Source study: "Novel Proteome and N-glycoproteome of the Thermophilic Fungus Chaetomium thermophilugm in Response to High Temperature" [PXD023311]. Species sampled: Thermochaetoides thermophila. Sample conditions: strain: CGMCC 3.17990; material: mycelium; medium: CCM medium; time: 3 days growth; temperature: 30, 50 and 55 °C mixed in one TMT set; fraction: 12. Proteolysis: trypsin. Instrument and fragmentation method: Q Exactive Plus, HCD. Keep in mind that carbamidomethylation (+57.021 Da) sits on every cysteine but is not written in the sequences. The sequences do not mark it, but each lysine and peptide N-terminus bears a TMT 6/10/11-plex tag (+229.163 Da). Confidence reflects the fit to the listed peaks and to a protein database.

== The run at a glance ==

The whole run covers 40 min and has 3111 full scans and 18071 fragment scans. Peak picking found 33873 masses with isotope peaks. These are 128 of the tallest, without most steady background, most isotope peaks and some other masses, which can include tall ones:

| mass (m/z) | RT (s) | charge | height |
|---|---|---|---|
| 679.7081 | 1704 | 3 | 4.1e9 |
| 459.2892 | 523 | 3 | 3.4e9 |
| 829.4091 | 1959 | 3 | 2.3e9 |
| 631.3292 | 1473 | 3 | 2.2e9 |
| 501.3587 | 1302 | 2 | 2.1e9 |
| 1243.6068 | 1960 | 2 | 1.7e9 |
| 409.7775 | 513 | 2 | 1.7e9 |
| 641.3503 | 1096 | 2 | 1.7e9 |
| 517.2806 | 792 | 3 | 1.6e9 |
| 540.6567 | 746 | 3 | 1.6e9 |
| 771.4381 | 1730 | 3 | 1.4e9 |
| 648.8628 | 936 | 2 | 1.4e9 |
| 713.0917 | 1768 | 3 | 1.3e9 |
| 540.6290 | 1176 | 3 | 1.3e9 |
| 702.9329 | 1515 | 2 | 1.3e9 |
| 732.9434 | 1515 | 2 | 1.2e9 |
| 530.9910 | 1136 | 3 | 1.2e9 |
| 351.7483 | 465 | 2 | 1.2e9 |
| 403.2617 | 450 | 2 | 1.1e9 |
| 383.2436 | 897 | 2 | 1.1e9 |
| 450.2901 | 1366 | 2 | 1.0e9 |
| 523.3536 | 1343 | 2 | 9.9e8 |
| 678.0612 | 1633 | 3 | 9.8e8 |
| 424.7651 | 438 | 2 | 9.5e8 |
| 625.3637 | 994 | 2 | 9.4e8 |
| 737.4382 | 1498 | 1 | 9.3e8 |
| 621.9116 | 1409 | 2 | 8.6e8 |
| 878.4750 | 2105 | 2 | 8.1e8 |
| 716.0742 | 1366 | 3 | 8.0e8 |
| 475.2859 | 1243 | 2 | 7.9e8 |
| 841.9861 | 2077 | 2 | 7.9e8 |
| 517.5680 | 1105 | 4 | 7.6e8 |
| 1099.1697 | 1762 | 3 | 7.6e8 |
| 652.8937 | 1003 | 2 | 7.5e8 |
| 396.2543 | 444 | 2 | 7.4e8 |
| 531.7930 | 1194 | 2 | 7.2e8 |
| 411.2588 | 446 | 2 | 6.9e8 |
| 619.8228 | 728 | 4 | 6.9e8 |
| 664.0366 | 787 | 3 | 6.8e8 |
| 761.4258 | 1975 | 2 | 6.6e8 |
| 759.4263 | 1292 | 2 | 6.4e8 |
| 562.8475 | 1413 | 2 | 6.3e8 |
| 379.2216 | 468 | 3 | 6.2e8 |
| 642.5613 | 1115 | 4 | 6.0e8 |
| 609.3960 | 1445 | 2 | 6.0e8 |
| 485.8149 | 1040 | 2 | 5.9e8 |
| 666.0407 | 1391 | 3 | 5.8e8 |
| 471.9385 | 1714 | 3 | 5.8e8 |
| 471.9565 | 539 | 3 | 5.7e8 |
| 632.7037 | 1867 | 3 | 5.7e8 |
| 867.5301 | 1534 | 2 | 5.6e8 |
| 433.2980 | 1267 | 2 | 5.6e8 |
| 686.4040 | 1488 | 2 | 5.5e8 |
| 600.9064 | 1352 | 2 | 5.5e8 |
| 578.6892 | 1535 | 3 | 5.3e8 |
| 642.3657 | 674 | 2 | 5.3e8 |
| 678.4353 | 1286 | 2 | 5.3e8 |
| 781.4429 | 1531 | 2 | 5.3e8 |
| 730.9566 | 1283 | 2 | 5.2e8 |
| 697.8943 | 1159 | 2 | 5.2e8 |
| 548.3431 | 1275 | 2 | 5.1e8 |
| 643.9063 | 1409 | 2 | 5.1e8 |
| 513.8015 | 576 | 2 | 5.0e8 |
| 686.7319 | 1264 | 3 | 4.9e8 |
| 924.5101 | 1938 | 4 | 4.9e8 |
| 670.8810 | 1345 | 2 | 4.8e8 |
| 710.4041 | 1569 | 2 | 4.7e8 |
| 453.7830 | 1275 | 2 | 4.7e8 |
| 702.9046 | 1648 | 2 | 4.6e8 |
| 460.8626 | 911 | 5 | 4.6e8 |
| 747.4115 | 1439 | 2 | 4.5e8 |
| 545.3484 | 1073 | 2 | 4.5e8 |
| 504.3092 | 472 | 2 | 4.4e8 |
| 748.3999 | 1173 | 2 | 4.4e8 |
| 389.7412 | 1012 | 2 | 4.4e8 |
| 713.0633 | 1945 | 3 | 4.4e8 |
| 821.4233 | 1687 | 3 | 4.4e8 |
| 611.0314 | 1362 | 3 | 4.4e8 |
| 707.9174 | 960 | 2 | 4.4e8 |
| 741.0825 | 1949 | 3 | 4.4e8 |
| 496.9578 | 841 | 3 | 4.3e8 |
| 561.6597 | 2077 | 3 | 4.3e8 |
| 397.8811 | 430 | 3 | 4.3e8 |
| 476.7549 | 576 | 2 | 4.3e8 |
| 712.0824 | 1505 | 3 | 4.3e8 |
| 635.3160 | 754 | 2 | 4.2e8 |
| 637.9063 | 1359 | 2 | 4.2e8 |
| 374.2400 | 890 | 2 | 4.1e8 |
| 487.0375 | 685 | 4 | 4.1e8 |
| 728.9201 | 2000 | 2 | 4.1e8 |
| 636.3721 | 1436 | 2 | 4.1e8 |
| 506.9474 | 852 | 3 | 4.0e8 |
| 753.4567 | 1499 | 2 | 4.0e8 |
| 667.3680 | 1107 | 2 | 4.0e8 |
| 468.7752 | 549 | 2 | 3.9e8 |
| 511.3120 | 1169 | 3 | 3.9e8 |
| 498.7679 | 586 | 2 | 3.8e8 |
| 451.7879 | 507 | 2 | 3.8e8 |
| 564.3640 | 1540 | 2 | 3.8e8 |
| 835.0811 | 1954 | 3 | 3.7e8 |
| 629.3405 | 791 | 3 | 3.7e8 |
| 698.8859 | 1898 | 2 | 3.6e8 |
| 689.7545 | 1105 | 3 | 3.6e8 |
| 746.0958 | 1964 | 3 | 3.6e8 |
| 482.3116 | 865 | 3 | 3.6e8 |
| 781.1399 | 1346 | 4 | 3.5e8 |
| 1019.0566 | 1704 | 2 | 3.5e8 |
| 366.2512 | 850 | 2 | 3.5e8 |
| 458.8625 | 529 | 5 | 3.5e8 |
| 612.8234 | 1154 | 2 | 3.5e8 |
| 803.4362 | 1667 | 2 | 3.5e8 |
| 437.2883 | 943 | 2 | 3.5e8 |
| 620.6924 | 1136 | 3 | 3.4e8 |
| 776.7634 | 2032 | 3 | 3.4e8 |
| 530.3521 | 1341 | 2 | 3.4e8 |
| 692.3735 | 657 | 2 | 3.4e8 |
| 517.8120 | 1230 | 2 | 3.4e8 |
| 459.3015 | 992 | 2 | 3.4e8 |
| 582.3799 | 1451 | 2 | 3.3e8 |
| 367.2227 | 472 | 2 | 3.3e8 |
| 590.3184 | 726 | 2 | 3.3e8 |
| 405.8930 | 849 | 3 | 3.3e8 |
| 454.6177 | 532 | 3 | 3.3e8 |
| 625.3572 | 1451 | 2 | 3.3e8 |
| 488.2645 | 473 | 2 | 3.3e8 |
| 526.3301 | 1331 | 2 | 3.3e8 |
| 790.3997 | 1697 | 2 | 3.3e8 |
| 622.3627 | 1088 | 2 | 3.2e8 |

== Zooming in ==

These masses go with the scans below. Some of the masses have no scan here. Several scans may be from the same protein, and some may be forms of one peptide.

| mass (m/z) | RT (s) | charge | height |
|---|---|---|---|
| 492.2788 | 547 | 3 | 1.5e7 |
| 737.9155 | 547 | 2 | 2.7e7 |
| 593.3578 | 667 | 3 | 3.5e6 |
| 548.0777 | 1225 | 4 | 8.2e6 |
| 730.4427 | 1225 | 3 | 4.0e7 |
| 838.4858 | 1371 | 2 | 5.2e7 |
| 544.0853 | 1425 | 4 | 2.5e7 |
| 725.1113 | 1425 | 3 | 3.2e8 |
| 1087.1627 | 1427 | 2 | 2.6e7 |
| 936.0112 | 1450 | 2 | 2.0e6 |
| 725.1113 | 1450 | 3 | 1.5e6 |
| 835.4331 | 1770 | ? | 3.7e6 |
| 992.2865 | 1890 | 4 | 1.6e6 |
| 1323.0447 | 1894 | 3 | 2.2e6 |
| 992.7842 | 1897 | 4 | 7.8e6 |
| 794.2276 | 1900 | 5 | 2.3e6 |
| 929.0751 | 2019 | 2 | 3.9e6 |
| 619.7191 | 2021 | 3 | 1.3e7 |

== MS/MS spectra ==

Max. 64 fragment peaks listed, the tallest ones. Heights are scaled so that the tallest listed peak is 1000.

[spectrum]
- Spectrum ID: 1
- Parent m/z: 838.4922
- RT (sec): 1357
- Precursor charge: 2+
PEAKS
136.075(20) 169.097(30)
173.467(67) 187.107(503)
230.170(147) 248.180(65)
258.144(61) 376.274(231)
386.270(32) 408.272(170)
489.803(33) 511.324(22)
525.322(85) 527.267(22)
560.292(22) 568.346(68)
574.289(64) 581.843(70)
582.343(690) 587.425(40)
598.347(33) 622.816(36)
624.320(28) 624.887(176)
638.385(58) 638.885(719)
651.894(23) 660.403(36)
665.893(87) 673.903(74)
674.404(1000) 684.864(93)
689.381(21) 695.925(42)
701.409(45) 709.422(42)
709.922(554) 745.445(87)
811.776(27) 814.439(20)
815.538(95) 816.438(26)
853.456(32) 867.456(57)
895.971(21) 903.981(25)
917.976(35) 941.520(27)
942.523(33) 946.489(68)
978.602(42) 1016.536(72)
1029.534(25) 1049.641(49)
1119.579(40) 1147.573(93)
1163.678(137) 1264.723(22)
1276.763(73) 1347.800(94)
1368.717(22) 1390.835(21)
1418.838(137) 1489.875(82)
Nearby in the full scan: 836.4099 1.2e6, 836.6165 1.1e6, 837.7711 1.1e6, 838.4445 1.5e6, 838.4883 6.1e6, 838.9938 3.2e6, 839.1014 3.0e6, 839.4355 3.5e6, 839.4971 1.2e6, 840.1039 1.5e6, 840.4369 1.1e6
What it could be: {"KLDYANLAAAPA": "99%"}
Fragment ions: y(2) = 187.107; y(3) = 258.144; b(1) = 587.425; b(3) = 815.538; b(4) = 978.602; b(5) = 1049.641; b(6) = 1163.678; b(6)(2+) = 582.343; b(7) = 1276.763; b(7)(2+) = 638.885; b(8) = 1347.800; b(8)(2+) = 674.404; b(9) = 1418.838; b(9)(2+) = 709.922; b(10) = 1489.875; b(10)(2+) = 745.445; y(2)-H2O = 169.097; b(8)-NH3(2+) = 665.893; b(9)-NH3(2+) = 701.409; a(9) = 1390.835; immonium Y = 136.075; intact tag = 230.170

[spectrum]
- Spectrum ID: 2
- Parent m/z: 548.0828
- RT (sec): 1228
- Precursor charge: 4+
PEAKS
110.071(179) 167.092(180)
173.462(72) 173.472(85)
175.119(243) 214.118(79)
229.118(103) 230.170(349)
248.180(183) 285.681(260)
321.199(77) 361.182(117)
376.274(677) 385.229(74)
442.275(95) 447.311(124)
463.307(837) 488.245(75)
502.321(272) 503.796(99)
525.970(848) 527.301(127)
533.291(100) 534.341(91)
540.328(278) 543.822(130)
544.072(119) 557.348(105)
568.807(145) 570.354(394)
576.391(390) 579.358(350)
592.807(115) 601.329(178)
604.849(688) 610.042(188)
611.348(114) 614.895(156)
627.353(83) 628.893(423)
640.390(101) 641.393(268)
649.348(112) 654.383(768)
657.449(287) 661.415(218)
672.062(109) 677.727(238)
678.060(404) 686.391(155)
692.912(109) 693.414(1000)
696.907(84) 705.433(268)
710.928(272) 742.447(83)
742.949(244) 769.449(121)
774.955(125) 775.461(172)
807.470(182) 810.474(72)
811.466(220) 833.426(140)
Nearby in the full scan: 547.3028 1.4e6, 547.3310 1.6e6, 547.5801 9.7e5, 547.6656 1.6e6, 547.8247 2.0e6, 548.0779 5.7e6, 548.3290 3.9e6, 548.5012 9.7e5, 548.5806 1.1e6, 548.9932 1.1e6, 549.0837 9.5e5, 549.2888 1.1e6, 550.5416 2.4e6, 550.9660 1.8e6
What it could be: {"KVVM[+15.9949]APGVEVEISK": "99%"}
Fragment ions: y(1) = 376.274; y(2) = 463.307; y(3) = 576.391; y(4) = 705.433; b(5)(2+) = 502.321; b(7)(2+) = 579.358; b(8)(2+) = 628.893; b(9)(2+) = 693.414; b(10)(2+) = 742.949; b(11)(2+) = 807.470; b(7)-H2O(2+) = 570.354; parent-NH3(4+) = 543.822; intact tag = 230.170; parent-NH3(4+) 13C = 544.072

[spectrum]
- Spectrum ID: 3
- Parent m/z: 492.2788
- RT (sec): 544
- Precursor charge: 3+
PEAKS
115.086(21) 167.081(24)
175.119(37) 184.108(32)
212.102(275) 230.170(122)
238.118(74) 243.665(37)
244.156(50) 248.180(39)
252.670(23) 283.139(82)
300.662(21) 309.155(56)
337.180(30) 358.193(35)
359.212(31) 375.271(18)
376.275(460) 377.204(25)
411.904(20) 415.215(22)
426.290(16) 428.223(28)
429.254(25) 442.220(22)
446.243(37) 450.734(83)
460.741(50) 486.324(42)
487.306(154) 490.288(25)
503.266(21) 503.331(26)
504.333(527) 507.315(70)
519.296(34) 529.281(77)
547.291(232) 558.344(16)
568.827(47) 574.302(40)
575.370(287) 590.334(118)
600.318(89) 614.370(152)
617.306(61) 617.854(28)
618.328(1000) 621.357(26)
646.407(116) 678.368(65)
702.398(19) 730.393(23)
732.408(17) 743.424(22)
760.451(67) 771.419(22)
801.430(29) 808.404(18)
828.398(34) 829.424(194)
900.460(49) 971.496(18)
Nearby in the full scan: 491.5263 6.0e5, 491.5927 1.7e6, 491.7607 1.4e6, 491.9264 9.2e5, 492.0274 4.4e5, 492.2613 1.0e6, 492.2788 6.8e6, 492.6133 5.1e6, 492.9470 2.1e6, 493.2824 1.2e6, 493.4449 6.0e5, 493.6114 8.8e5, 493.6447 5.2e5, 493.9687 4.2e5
What it could be: {"ESQQTPAQK": "98%"}
Fragment ions: y(1) = 376.275; y(2) = 504.333; y(2)(2+) = 252.670; y(3) = 575.370; b(1) = 359.212; b(2) = 446.243; b(3) = 574.302; b(6) = 900.460; b(7) = 971.496; y(2)-H2O = 486.324; y(2)-NH3 = 487.306; y(2)-NH3(2+) = 244.156; y(3)-NH3 = 558.344; intact tag = 230.170

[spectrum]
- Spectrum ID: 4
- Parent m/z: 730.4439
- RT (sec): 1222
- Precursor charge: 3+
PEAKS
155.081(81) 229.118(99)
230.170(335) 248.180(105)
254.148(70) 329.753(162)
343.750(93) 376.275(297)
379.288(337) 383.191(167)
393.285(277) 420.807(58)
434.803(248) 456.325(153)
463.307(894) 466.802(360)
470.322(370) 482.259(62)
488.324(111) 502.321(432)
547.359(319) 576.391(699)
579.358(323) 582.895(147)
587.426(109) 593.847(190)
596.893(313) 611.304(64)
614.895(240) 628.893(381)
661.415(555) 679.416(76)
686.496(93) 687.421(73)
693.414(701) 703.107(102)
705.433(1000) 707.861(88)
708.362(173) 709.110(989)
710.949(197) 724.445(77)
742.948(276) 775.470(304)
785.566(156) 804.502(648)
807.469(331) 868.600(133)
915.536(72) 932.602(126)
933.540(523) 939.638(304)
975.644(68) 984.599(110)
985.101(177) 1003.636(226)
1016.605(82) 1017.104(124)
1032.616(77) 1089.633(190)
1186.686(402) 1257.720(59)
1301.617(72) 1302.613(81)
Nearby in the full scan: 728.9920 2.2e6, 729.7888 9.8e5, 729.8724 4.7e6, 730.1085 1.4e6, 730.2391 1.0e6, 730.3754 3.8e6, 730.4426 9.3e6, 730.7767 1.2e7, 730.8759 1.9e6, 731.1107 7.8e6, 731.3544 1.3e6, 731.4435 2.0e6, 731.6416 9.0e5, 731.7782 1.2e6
The same neutral mass as scan 2, in a different charge state and at about the same time. Shared peaks include scan 2's b(8)(2+), b(9)(2+), b(10)(2+), b(11)(2+), y(1), y(2), y(3) and y(4).
What it could be: {"KVVM[+15.9949]APGVEVEISK": "99%"}
Fragment ions: y(1) = 376.275; y(2) = 463.307; y(3) = 576.391; y(4) = 705.433; y(5) = 804.502; y(6) = 933.540; y(7) = 1032.616; y(8) = 1089.633; y(9) = 1186.686; y(9)(2+) = 593.847; y(10) = 1257.720; b(1) = 587.426; b(2) = 686.496; b(2)(2+) = 343.750; b(3) = 785.566; b(3)(2+) = 393.285; b(4) = 932.602; b(4)(2+) = 466.802; b(5) = 1003.636; b(5)(2+) = 502.321; b(7)(2+) = 579.358; b(8)(2+) = 628.893; b(9)(2+) = 693.414; b(10)(2+) = 742.948; b(11)(2+) = 807.469; y(4)-H2O = 687.421; y(6)-H2O = 915.536; b(4)-CH4SO = 868.600; b(5)-CH4SO = 939.638; a(5) = 975.644; parent-CH4SO(3+) = 709.110; parent-H2O(3+) = 724.445; int PG = 155.081; int VE = 229.118; int PGV = 254.148; int PGVE = 383.191; int PGVEV = 482.259; int PGVEVE = 611.304; intact tag = 230.170

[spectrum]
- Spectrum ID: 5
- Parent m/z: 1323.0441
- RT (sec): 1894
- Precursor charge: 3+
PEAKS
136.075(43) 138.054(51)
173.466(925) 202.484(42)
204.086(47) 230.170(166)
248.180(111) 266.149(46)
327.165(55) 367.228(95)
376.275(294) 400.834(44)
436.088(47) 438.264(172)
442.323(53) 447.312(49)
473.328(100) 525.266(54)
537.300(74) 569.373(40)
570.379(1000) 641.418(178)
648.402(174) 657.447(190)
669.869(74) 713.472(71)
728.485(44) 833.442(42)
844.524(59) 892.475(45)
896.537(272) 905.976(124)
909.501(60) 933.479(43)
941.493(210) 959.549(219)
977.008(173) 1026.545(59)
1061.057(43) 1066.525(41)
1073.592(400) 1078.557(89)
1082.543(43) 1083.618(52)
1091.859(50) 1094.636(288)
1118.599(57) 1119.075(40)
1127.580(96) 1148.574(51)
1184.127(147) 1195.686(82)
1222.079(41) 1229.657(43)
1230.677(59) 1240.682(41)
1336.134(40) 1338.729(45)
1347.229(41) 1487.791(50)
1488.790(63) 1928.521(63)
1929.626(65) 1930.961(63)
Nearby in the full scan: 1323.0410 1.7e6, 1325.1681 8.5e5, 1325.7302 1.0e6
What it could be: {"HAPLPVDNPPAWSAQAAVSNILYETPTPSAAPPK isolated at M+1": "65%", "HAPLPVDNPPAWSAQAAVSN[+0.9840]ILYETPTPSAAPPK": "30%"}
Fragment ions (top candidate): y(1) = 376.275; y(2) = 473.328; y(3) = 570.379; y(4) = 641.418; y(7) = 896.537; y(9) = 1094.636; y(10) = 1195.686; y(12) = 1487.791; b(1) = 367.228; b(2) = 438.264; b(4) = 648.402; b(6) = 844.524; b(7) = 959.549; b(8) = 1073.592; b(8)(2+) = 537.300; b(11) = 1338.729; b(11)(2+) = 669.869; b(15)(2+) = 905.976; b(16)(2+) = 941.493; b(17)(2+) = 977.008; b(18)(2+) = 1026.545; b(19)-H2O(2+) = 1061.057; int PPA = 266.149; int PSAA = 327.165; int PTPSAA = 525.266; immonium Y = 136.075; intact tag = 230.170; y(12) 13C = 1488.790

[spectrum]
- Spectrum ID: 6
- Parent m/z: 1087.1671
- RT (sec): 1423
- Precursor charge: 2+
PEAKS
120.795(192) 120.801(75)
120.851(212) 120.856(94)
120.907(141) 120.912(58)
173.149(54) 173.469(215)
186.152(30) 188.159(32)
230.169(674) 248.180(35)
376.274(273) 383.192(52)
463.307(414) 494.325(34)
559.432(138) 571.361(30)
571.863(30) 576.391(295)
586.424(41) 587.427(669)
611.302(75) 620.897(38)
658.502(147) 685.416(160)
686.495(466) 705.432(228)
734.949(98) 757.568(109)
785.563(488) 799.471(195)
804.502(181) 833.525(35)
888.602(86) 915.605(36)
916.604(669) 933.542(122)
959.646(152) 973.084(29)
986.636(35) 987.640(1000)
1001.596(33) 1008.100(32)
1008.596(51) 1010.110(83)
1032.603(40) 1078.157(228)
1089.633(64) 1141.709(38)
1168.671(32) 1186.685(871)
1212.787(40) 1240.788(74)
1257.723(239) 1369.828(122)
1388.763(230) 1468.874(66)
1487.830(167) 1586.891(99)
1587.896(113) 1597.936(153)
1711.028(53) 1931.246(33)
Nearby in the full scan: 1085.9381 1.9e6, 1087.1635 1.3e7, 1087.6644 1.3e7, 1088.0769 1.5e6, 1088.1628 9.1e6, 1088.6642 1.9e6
Compared with scan 2, the neutral mass is about 15.98 Da lighter. Shared peaks include scan 2's y(1), y(2), y(3) and y(4). Moved by the same mass, divided by the ion's charge: scan 2's b(7)(2+) to 571.361, b(8)(2+) to 620.897, b(9)(2+) to 685.416, b(10)(2+) to 734.949, b(11)(2+) to 799.471.
What it could be: {"KVVMAPGVEVEISK": "99%"}
Fragment ions: y(1) = 376.274; y(2) = 463.307; y(3) = 576.391; y(4) = 705.432; y(5) = 804.502; y(6) = 933.542; y(7) = 1032.603; y(8) = 1089.633; y(9) = 1186.685; y(10) = 1257.723; y(11) = 1388.763; y(12) = 1487.830; y(13) = 1586.891; b(1) = 587.427; b(2) = 686.495; b(3) = 785.563; b(4) = 916.604; b(5) = 987.640; b(7) = 1141.709; b(7)(2+) = 571.361; b(8) = 1240.788; b(8)(2+) = 620.897; b(9) = 1369.828; b(9)(2+) = 685.416; b(10)(2+) = 734.949; b(11) = 1597.936; b(11)(2+) = 799.471; b(12) = 1711.028; y(9)-H2O = 1168.671; a(1) = 559.432; a(2) = 658.502; a(3) = 757.568; a(4) = 888.602; a(5) = 959.646; a(8) = 1212.787; parent-H2O(2+) = 1078.157; int PGVE = 383.192; int PGVEVE = 611.302; intact tag = 230.169; b(7)(2+) 13C = 571.863; y(13) 13C = 1587.896

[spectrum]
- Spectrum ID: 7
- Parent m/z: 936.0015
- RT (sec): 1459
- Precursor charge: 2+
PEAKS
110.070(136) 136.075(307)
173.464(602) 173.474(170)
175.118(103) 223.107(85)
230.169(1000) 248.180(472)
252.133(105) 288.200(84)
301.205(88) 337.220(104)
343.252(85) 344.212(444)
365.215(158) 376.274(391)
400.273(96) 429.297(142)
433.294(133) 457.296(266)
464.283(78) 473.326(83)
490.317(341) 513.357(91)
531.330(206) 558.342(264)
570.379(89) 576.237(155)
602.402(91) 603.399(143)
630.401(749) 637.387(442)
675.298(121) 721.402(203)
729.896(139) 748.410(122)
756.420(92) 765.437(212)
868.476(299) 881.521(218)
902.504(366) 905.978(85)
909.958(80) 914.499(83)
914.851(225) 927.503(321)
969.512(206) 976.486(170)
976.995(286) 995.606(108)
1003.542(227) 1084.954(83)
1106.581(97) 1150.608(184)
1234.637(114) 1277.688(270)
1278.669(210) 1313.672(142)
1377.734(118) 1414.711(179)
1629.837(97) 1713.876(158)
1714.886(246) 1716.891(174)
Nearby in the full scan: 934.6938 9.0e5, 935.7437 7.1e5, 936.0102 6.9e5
What it could be: {"NITYFTHQFGGK": "90%"}
Fragment ions: y(1) = 376.274; y(2) = 433.294; y(3) = 490.317; y(4) = 637.387; y(5) = 765.437; y(6) = 902.504; y(7) = 1003.542; y(8) = 1150.608; y(9) = 1313.672; y(10) = 1414.711; b(1) = 344.212; b(2) = 457.296; b(3) = 558.342; b(4) = 721.402; b(5) = 868.476; b(6) = 969.512; b(7) = 1106.581; b(8) = 1234.637; y(5)-NH3 = 748.410; a(2) = 429.297; parent-NH3(2+) = 927.503; immonium H = 110.070; immonium Y = 136.075; intact tag = 230.169

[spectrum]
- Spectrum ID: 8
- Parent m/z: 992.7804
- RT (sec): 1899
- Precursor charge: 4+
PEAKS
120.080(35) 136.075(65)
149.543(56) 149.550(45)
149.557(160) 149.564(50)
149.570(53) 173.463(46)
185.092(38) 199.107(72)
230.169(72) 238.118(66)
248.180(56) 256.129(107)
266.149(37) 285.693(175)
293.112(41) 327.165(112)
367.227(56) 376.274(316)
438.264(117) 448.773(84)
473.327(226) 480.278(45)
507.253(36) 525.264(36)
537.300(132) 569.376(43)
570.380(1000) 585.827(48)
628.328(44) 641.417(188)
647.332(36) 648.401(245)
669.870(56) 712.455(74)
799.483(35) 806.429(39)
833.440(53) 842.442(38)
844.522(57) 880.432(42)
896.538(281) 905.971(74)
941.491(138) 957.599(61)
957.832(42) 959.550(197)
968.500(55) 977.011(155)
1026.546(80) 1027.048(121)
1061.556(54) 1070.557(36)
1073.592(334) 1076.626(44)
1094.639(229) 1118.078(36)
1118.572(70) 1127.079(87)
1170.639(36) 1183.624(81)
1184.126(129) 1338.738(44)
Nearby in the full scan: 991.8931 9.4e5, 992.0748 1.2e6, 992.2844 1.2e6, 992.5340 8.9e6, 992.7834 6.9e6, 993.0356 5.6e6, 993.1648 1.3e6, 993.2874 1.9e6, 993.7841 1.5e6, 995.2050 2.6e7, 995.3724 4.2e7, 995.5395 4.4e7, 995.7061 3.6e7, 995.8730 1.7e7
What it could be: {"HAPLPVDNPPAWSAQAAVSNILYETPTPSAAPPK isolated at M+2": "90%", "HAPLPVDNPPAWSAQAAVSN[+0.9840]ILYETPTPSAAPPK isolated at M+1": "5%"}
Fragment ions (top candidate): y(1) = 376.274; y(2) = 473.327; y(3) = 570.380; y(3)(2+) = 285.693; y(4) = 641.417; y(5) = 712.455; y(6) = 799.483; y(7) = 896.538; y(7)(2+) = 448.773; y(9) = 1094.639; b(1) = 367.227; b(2) = 438.264; b(4) = 648.401; b(6) = 844.522; b(7) = 959.550; b(7)(2+) = 480.278; b(8) = 1073.592; b(8)(2+) = 537.300; b(9) = 1170.639; b(9)(2+) = 585.827; b(11) = 1338.738; b(11)(2+) = 669.870; b(13)(2+) = 806.429; b(15)(2+) = 905.971; b(16)(2+) = 941.491; b(17)(2+) = 977.011; b(18)(2+) = 1026.546; b(20)(2+) = 1127.079; b(21)(2+) = 1183.624; y(9)-H2O = 1076.626; b(17)-NH3(2+) = 968.500; b(19)-NH3(2+) = 1061.556; b(20)-H2O(2+) = 1118.078; b(20)-NH3(2+) = 1118.572; int PS = 185.092; int TP = 199.107; int PSA-H2O = 238.118; int PSA = 256.129; int PPA = 266.149; int YE = 293.112; int PSAA = 327.165; int PTPSAA = 525.264; immonium Y = 136.075; intact tag = 230.169; b(18)(2+) 13C = 1027.048; b(21)(2+) 13C = 1184.126

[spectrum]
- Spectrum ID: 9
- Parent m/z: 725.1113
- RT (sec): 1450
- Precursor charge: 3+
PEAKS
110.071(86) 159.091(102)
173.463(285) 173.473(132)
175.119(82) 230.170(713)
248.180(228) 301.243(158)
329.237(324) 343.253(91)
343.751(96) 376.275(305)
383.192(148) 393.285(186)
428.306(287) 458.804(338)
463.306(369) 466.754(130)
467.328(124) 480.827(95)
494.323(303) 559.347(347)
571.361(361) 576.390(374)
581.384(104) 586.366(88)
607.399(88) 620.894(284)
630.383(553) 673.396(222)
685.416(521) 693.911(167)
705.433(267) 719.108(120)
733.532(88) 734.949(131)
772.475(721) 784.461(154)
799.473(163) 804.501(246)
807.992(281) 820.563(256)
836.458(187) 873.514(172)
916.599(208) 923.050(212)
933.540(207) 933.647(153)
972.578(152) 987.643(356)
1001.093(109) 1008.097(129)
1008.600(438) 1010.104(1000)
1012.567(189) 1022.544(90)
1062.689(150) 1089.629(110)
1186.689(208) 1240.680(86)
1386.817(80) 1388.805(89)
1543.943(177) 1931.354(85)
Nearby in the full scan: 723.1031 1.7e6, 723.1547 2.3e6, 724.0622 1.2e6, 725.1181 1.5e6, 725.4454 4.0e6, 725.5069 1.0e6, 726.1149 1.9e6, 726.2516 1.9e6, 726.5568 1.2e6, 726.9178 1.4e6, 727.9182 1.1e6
Same neutral mass as scan 6, at another charge and at about the same time. Shared peaks include that scan's y(1), y(2), y(3), y(4), y(5), y(6), y(8) and y(9).
What it could be: {"KVVMAPGVEVEISK": "98%"}
Fragment ions: y(1) = 376.275; y(2) = 463.306; y(3) = 576.390; y(4) = 705.433; y(5) = 804.501; y(6) = 933.540; y(8) = 1089.629; y(9) = 1186.689; b(2)(2+) = 343.751; b(3)(2+) = 393.285; b(4) = 916.599; b(4)(2+) = 458.804; b(5) = 987.643; b(5)(2+) = 494.323; b(7)(2+) = 571.361; b(8)(2+) = 620.894; b(9)(2+) = 685.416; b(10)(2+) = 734.949; b(11)(2+) = 799.473; parent-H2O(3+) = 719.108; int PGVE = 383.192; intact tag = 230.170

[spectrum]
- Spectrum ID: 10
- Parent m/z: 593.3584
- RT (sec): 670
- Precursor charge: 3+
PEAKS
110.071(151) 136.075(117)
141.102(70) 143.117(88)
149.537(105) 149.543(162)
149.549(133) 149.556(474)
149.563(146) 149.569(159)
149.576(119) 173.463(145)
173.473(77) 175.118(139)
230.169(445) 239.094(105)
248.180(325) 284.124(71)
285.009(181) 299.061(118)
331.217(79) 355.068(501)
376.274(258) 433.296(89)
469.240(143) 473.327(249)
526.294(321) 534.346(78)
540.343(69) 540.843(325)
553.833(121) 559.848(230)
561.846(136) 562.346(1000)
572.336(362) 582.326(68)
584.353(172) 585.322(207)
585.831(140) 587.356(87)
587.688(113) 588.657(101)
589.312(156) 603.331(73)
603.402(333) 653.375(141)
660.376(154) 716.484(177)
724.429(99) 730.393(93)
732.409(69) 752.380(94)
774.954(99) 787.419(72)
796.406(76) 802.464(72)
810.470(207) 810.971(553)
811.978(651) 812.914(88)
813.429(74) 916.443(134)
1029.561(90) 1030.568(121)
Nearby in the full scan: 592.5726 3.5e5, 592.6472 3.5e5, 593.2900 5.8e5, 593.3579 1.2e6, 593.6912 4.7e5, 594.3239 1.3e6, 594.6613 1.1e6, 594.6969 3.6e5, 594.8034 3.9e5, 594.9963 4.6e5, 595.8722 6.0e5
What it could be: {"TITDNSSKPK": "50%"}
Fragment ions: y(1) = 376.274; y(2) = 473.327; y(6)(2+) = 559.848; y(9)(2+) = 724.429; b(1) = 331.217; b(4) = 660.376; b(8)(2+) = 653.375; parent-H2O(3+) = 587.356; parent-NH3(3+) = 587.688; intact tag = 230.169

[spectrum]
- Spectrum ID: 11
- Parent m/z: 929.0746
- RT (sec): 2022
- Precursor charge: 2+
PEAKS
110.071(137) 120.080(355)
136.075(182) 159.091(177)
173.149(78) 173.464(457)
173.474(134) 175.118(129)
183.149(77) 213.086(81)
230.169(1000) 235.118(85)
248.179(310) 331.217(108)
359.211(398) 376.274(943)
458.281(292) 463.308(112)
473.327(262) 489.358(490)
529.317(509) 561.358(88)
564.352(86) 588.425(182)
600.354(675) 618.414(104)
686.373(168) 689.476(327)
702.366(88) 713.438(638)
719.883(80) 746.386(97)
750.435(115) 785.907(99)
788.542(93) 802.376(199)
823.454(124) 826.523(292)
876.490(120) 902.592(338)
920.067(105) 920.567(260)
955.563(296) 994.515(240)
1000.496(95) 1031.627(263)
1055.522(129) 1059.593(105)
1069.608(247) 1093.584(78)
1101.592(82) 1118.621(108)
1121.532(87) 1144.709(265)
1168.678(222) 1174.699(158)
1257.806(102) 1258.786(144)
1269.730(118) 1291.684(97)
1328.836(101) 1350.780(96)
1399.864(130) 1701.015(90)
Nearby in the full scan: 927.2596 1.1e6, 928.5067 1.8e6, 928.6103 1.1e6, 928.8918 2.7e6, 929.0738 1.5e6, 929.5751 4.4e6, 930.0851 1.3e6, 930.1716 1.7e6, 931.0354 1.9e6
What it could be: {"EVAALLENVTVIK": "99%"}
Fragment ions: y(1) = 376.274; y(2) = 489.358; y(3) = 588.425; y(4) = 689.476; y(5) = 788.542; y(6) = 902.592; y(7) = 1031.627; y(8) = 1144.709; y(9) = 1257.806; y(10) = 1328.836; y(11) = 1399.864; b(1) = 359.211; b(2) = 458.281; b(3) = 529.317; b(4) = 600.354; b(5) = 713.438; b(6) = 826.523; b(7) = 955.563; b(8) = 1069.608; b(9) = 1168.678; b(10) = 1269.730; y(8)-NH3(2+) = 564.352; b(11)-H2O = 1350.780; a(1) = 331.217; parent-H2O(2+) = 920.067; parent-NH3(2+) = 920.567; intact tag = 230.169

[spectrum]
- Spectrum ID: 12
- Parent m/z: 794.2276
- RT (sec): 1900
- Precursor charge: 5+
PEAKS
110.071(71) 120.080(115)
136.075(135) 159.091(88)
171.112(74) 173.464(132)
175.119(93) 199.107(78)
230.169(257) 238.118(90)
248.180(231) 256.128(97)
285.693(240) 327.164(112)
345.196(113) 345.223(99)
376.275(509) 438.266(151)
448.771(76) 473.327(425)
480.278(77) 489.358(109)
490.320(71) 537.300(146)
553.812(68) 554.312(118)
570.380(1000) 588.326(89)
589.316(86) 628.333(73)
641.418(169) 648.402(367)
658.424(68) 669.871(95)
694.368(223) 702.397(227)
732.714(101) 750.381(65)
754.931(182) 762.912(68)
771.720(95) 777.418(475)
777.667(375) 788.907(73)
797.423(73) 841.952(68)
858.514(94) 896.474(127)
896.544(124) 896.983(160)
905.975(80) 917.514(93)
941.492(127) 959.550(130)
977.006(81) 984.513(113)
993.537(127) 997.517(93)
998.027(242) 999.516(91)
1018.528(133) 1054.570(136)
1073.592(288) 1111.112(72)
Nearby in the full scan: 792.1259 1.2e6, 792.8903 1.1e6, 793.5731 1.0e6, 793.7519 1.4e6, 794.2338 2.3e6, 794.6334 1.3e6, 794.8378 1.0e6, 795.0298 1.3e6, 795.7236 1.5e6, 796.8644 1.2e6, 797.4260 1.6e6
What it could be: {"HAPLPVDNPPAWSAQAAVSNILYETPTPSAAPPK isolated at M+1": "85%"}
Fragment ions: y(1) = 376.275; y(2) = 473.327; y(3) = 570.380; y(3)(2+) = 285.693; y(4) = 641.418; y(7) = 896.544; y(7)(2+) = 448.771; b(2) = 438.266; b(4) = 648.402; b(7) = 959.550; b(7)(2+) = 480.278; b(8) = 1073.592; b(8)(2+) = 537.300; b(11)(2+) = 669.871; b(12)(2+) = 762.912; b(14)(2+) = 841.952; b(15)(2+) = 905.975; b(16)(2+) = 941.492; b(17)(2+) = 977.006; b(13)-H2O(2+) = 797.423; int AV = 171.112; int TP = 199.107; int PSA-H2O = 238.118; int PSA = 256.128; int PSAA = 327.164; immonium H = 110.071; immonium Y = 136.075; immonium W = 159.091; intact tag = 230.169

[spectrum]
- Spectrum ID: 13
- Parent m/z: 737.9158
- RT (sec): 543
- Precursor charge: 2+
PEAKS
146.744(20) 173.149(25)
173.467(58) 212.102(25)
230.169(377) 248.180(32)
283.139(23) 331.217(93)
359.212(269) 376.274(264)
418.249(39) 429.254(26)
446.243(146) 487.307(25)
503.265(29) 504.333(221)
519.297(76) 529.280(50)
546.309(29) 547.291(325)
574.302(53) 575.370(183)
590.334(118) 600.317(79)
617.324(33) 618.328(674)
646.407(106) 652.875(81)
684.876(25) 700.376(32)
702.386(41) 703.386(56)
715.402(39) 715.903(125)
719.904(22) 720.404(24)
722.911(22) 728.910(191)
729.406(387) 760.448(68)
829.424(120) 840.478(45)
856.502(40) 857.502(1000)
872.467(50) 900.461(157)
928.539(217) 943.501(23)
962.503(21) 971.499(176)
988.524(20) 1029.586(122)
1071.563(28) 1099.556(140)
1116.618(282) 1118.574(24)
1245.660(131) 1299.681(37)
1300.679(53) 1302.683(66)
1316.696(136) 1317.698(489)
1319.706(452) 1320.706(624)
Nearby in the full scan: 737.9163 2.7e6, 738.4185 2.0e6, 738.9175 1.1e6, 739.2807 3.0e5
The same neutral mass as scan 3, at another charge and at about the same time. Recurring here: scan 3's b(1), b(2), b(3), b(6), b(7), y(1), y(2) and y(3).
What it could be: {"ESQQTPAQK": "98%"}
Fragment ions: y(1) = 376.274; y(2) = 504.333; y(3) = 575.370; y(7) = 1029.586; y(8) = 1116.618; b(1) = 359.212; b(2) = 446.243; b(3) = 574.302; b(6) = 900.461; b(7) = 971.499; b(8) = 1099.556; y(2)-NH3 = 487.307; a(1) = 331.217; a(2) = 418.249; a(3) = 546.309; a(6) = 872.467; a(7) = 943.501; a(8) = 1071.563; parent-H2O(2+) = 728.910; parent-NH3(2+) = 729.406; intact tag = 230.169

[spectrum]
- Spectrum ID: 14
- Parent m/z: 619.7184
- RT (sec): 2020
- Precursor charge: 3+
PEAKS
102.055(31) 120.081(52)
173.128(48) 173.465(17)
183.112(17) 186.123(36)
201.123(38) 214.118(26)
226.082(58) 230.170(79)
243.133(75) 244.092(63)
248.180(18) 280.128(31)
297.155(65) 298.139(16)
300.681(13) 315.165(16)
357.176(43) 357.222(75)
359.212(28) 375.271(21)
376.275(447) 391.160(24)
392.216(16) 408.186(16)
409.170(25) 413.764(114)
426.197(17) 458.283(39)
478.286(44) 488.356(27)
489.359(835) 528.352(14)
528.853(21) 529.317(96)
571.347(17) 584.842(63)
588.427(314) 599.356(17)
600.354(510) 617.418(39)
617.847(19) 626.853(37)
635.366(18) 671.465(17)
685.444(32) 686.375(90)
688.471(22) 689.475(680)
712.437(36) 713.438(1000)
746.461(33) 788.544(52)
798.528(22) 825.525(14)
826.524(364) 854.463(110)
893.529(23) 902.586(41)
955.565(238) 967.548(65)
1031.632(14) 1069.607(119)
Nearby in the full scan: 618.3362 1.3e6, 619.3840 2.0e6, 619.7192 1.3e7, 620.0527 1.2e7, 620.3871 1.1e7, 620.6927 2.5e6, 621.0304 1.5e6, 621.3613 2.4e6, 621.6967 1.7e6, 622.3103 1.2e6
The same neutral mass as scan 11, in a different charge state and at about the same time. The peaks in common include that scan's b(8), y(1), y(2), y(3), y(4), y(5), y(6) and y(7).
What it could be: {"EVAALLENVTVIK": "99%"}
Fragment ions: y(1) = 376.275; y(2) = 489.359; y(3) = 588.427; y(4) = 689.475; y(5) = 788.544; y(6) = 902.586; y(7) = 1031.632; b(1) = 359.212; b(2) = 458.283; b(3) = 529.317; b(4) = 600.354; b(5) = 713.438; b(6) = 826.524; b(7) = 955.565; b(8) = 1069.607; y(4)-H2O = 671.465; a(5) = 685.444; a(6) = 798.528; int VT-CO = 173.128; int VT-H2O = 183.112; int NV-CO = 186.123; int VT = 201.123; int NV = 214.118; int EN-H2O = 226.082; int LE = 243.133; int EN = 244.092; int NVT-H2O = 297.155; int NVT = 315.165; int LEN = 357.176; immonium E = 102.055; intact tag = 230.170

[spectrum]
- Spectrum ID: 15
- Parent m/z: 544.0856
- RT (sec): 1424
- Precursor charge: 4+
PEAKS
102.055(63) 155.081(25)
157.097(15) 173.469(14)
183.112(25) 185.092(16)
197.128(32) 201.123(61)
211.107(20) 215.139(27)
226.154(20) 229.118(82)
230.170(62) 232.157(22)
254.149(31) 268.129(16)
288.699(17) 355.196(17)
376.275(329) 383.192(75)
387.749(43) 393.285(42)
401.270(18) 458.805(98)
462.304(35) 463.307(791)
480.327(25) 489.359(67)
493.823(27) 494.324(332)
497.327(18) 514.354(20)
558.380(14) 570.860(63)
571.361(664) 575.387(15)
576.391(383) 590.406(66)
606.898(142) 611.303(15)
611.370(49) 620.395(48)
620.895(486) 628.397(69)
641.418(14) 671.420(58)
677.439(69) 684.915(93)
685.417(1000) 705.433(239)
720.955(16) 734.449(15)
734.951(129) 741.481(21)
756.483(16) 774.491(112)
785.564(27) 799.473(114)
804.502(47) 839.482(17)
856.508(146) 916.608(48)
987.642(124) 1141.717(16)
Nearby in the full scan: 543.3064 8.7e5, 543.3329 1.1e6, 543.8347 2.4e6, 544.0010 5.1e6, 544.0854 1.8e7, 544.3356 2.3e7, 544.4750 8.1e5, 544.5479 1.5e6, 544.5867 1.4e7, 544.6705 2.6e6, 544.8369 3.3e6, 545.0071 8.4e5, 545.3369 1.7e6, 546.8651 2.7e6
Same neutral mass as scan 9, in a different charge state and at about the same time. The peaks in common include that scan's b(9)(2+), b(10)(2+), b(11)(2+), y(1), y(2), y(3), y(4) and y(5).
What it could be: {"KVVMAPGVEVEISK": "99%"}
Fragment ions: y(1) = 376.275; y(2) = 463.307; y(2)(2+) = 232.157; y(3) = 576.391; y(3)(2+) = 288.699; y(4) = 705.433; y(5) = 804.502; b(3) = 785.564; b(3)(2+) = 393.285; b(4) = 916.608; b(4)(2+) = 458.805; b(5) = 987.642; b(5)(2+) = 494.324; b(7) = 1141.717; b(7)(2+) = 571.361; b(8)(2+) = 620.895; b(9)(2+) = 685.417; b(10)(2+) = 734.951; b(11)(2+) = 799.473; y(3)-H2O = 558.380; int PG = 155.081; int GV = 157.097; int IS-H2O = 183.112; int IS = 201.123; int VE-H2O = 211.107; int VE = 229.118; int PGV = 254.149; int PGVE = 383.192; int PGVEVE = 611.303; immonium E = 102.055; intact tag = 230.170

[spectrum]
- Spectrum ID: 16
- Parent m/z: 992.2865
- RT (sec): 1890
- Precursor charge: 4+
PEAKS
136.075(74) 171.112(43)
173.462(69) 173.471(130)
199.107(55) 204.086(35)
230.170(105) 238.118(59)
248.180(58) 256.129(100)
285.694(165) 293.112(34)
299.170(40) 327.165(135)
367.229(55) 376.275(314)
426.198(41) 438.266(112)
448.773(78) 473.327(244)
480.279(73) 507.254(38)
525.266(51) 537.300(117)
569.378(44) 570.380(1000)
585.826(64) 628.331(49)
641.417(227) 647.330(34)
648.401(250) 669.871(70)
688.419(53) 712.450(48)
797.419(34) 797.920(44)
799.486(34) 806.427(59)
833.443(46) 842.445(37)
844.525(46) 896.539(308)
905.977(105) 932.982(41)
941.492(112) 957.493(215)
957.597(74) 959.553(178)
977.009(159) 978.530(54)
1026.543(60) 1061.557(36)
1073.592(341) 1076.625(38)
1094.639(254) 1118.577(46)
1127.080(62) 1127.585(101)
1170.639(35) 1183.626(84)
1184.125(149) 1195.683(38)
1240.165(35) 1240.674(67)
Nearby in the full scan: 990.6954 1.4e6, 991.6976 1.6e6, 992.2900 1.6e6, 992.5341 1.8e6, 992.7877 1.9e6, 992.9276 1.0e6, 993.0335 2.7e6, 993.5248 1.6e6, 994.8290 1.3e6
What it could be: {"HAPLPVDNPPAWSAQAAVSNILYETPTPSAAPPK": "99%"}
Fragment ions: y(1) = 376.275; y(2) = 473.327; y(3) = 570.380; y(3)(2+) = 285.694; y(4) = 641.417; y(5) = 712.450; y(6) = 799.486; y(7) = 896.539; y(7)(2+) = 448.773; y(9) = 1094.639; y(10) = 1195.683; b(1) = 367.229; b(2) = 438.266; b(4) = 648.401; b(6) = 844.525; b(7) = 959.553; b(7)(2+) = 480.279; b(8) = 1073.592; b(8)(2+) = 537.300; b(9) = 1170.639; b(9)(2+) = 585.826; b(11)(2+) = 669.871; b(13)(2+) = 806.427; b(15)(2+) = 905.977; b(16)(2+) = 941.492; b(17)(2+) = 977.009; b(18)(2+) = 1026.543; b(20)(2+) = 1127.080; b(21)(2+) = 1183.626; b(22)(2+) = 1240.165; y(9)-H2O = 1076.625; b(13)-H2O(2+) = 797.419; b(13)-NH3(2+) = 797.920; b(16)-NH3(2+) = 932.982; b(19)-NH3(2+) = 1061.557; b(20)-NH3(2+) = 1118.577; int AV = 171.112; int TP = 199.107; int PSA-H2O = 238.118; int PSA = 256.129; int YE = 293.112; int PSAA = 327.165; int PVDN = 426.198; int PTPSAA = 525.266; immonium Y = 136.075; intact tag = 230.170; b(20)(2+) 13C = 1127.585; b(21)(2+) 13C = 1184.125; b(22)(2+) 13C = 1240.674

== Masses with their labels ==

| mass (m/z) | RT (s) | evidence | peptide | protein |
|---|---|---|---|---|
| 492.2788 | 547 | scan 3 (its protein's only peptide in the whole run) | ESQQTPAQK | Proteophosphoglycan 5 (G0S502) (rests on one peptide) |
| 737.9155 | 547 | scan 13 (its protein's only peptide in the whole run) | ESQQTPAQK | Proteophosphoglycan 5 (G0S502) (rests on one peptide) |
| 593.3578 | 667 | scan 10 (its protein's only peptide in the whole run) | TITDNSSKPK (uncertain) | Putative pre-mRNA splicing protein (G0S847), if the peptide is right (rests on one peptide) |
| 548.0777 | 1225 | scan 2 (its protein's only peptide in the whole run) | KVVM[+15.9949]APGVEVEISK | 60S ribosomal protein l9-like protein (G0S0E5) (rests on one peptide) |
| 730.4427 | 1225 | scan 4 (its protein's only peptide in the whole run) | KVVM[+15.9949]APGVEVEISK | 60S ribosomal protein l9-like protein (G0S0E5) (rests on one peptide) |
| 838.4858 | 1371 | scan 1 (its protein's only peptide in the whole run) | KLDYANLAAAPA | Uncharacterized protein (G0S439) (rests on one peptide) |
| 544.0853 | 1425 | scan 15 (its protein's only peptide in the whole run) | KVVMAPGVEVEISK | 60S ribosomal protein l9-like protein (G0S0E5) (rests on one peptide) |
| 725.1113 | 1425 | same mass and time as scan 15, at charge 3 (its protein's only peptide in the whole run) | KVVMAPGVEVEISK | 60S ribosomal protein l9-like protein (G0S0E5) (rests on one peptide) |
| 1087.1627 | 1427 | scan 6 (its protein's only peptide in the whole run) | KVVMAPGVEVEISK | 60S ribosomal protein l9-like protein (G0S0E5) (rests on one peptide) |
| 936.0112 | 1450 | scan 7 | NITYFTHQFGGK | Acetolactate synthase small subunit-like protein (G0S046) |
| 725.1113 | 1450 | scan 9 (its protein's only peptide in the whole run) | KVVMAPGVEVEISK | 60S ribosomal protein l9-like protein (G0S0E5) (rests on one peptide) |
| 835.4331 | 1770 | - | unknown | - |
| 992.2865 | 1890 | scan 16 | HAPLPVDNPPAWSAQAAVSNILYETPTPSAAPPK | Acetolactate synthase small subunit-like protein (G0S046) |
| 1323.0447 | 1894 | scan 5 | HAPLPVDNPPAWSAQAAVSNILYETPTPSAAPPK isolated at M+1 (uncertain) | Acetolactate synthase small subunit-like protein (G0S046) |
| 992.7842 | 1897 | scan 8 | HAPLPVDNPPAWSAQAAVSNILYETPTPSAAPPK isolated at M+2 | Acetolactate synthase small subunit-like protein (G0S046) |
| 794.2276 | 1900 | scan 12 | HAPLPVDNPPAWSAQAAVSNILYETPTPSAAPPK isolated at M+1 | Acetolactate synthase small subunit-like protein (G0S046) |
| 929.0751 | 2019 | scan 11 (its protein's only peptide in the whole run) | EVAALLENVTVIK | Conserved oligomeric Golgi complex subunit 5 (G0SBE0) (rests on one peptide) |
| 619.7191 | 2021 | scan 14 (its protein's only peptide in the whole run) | EVAALLENVTVIK | Conserved oligomeric Golgi complex subunit 5 (G0SBE0) (rests on one peptide) |

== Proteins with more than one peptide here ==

- Scans 5, 7, 8, 12 and 16: 2 peptides of Acetolactate synthase small subunit-like protein (CTHT_0008710, G0S046, Chaetomium thermophilum). These scans cover residues 53-86 and 242-253 of its 325 residues.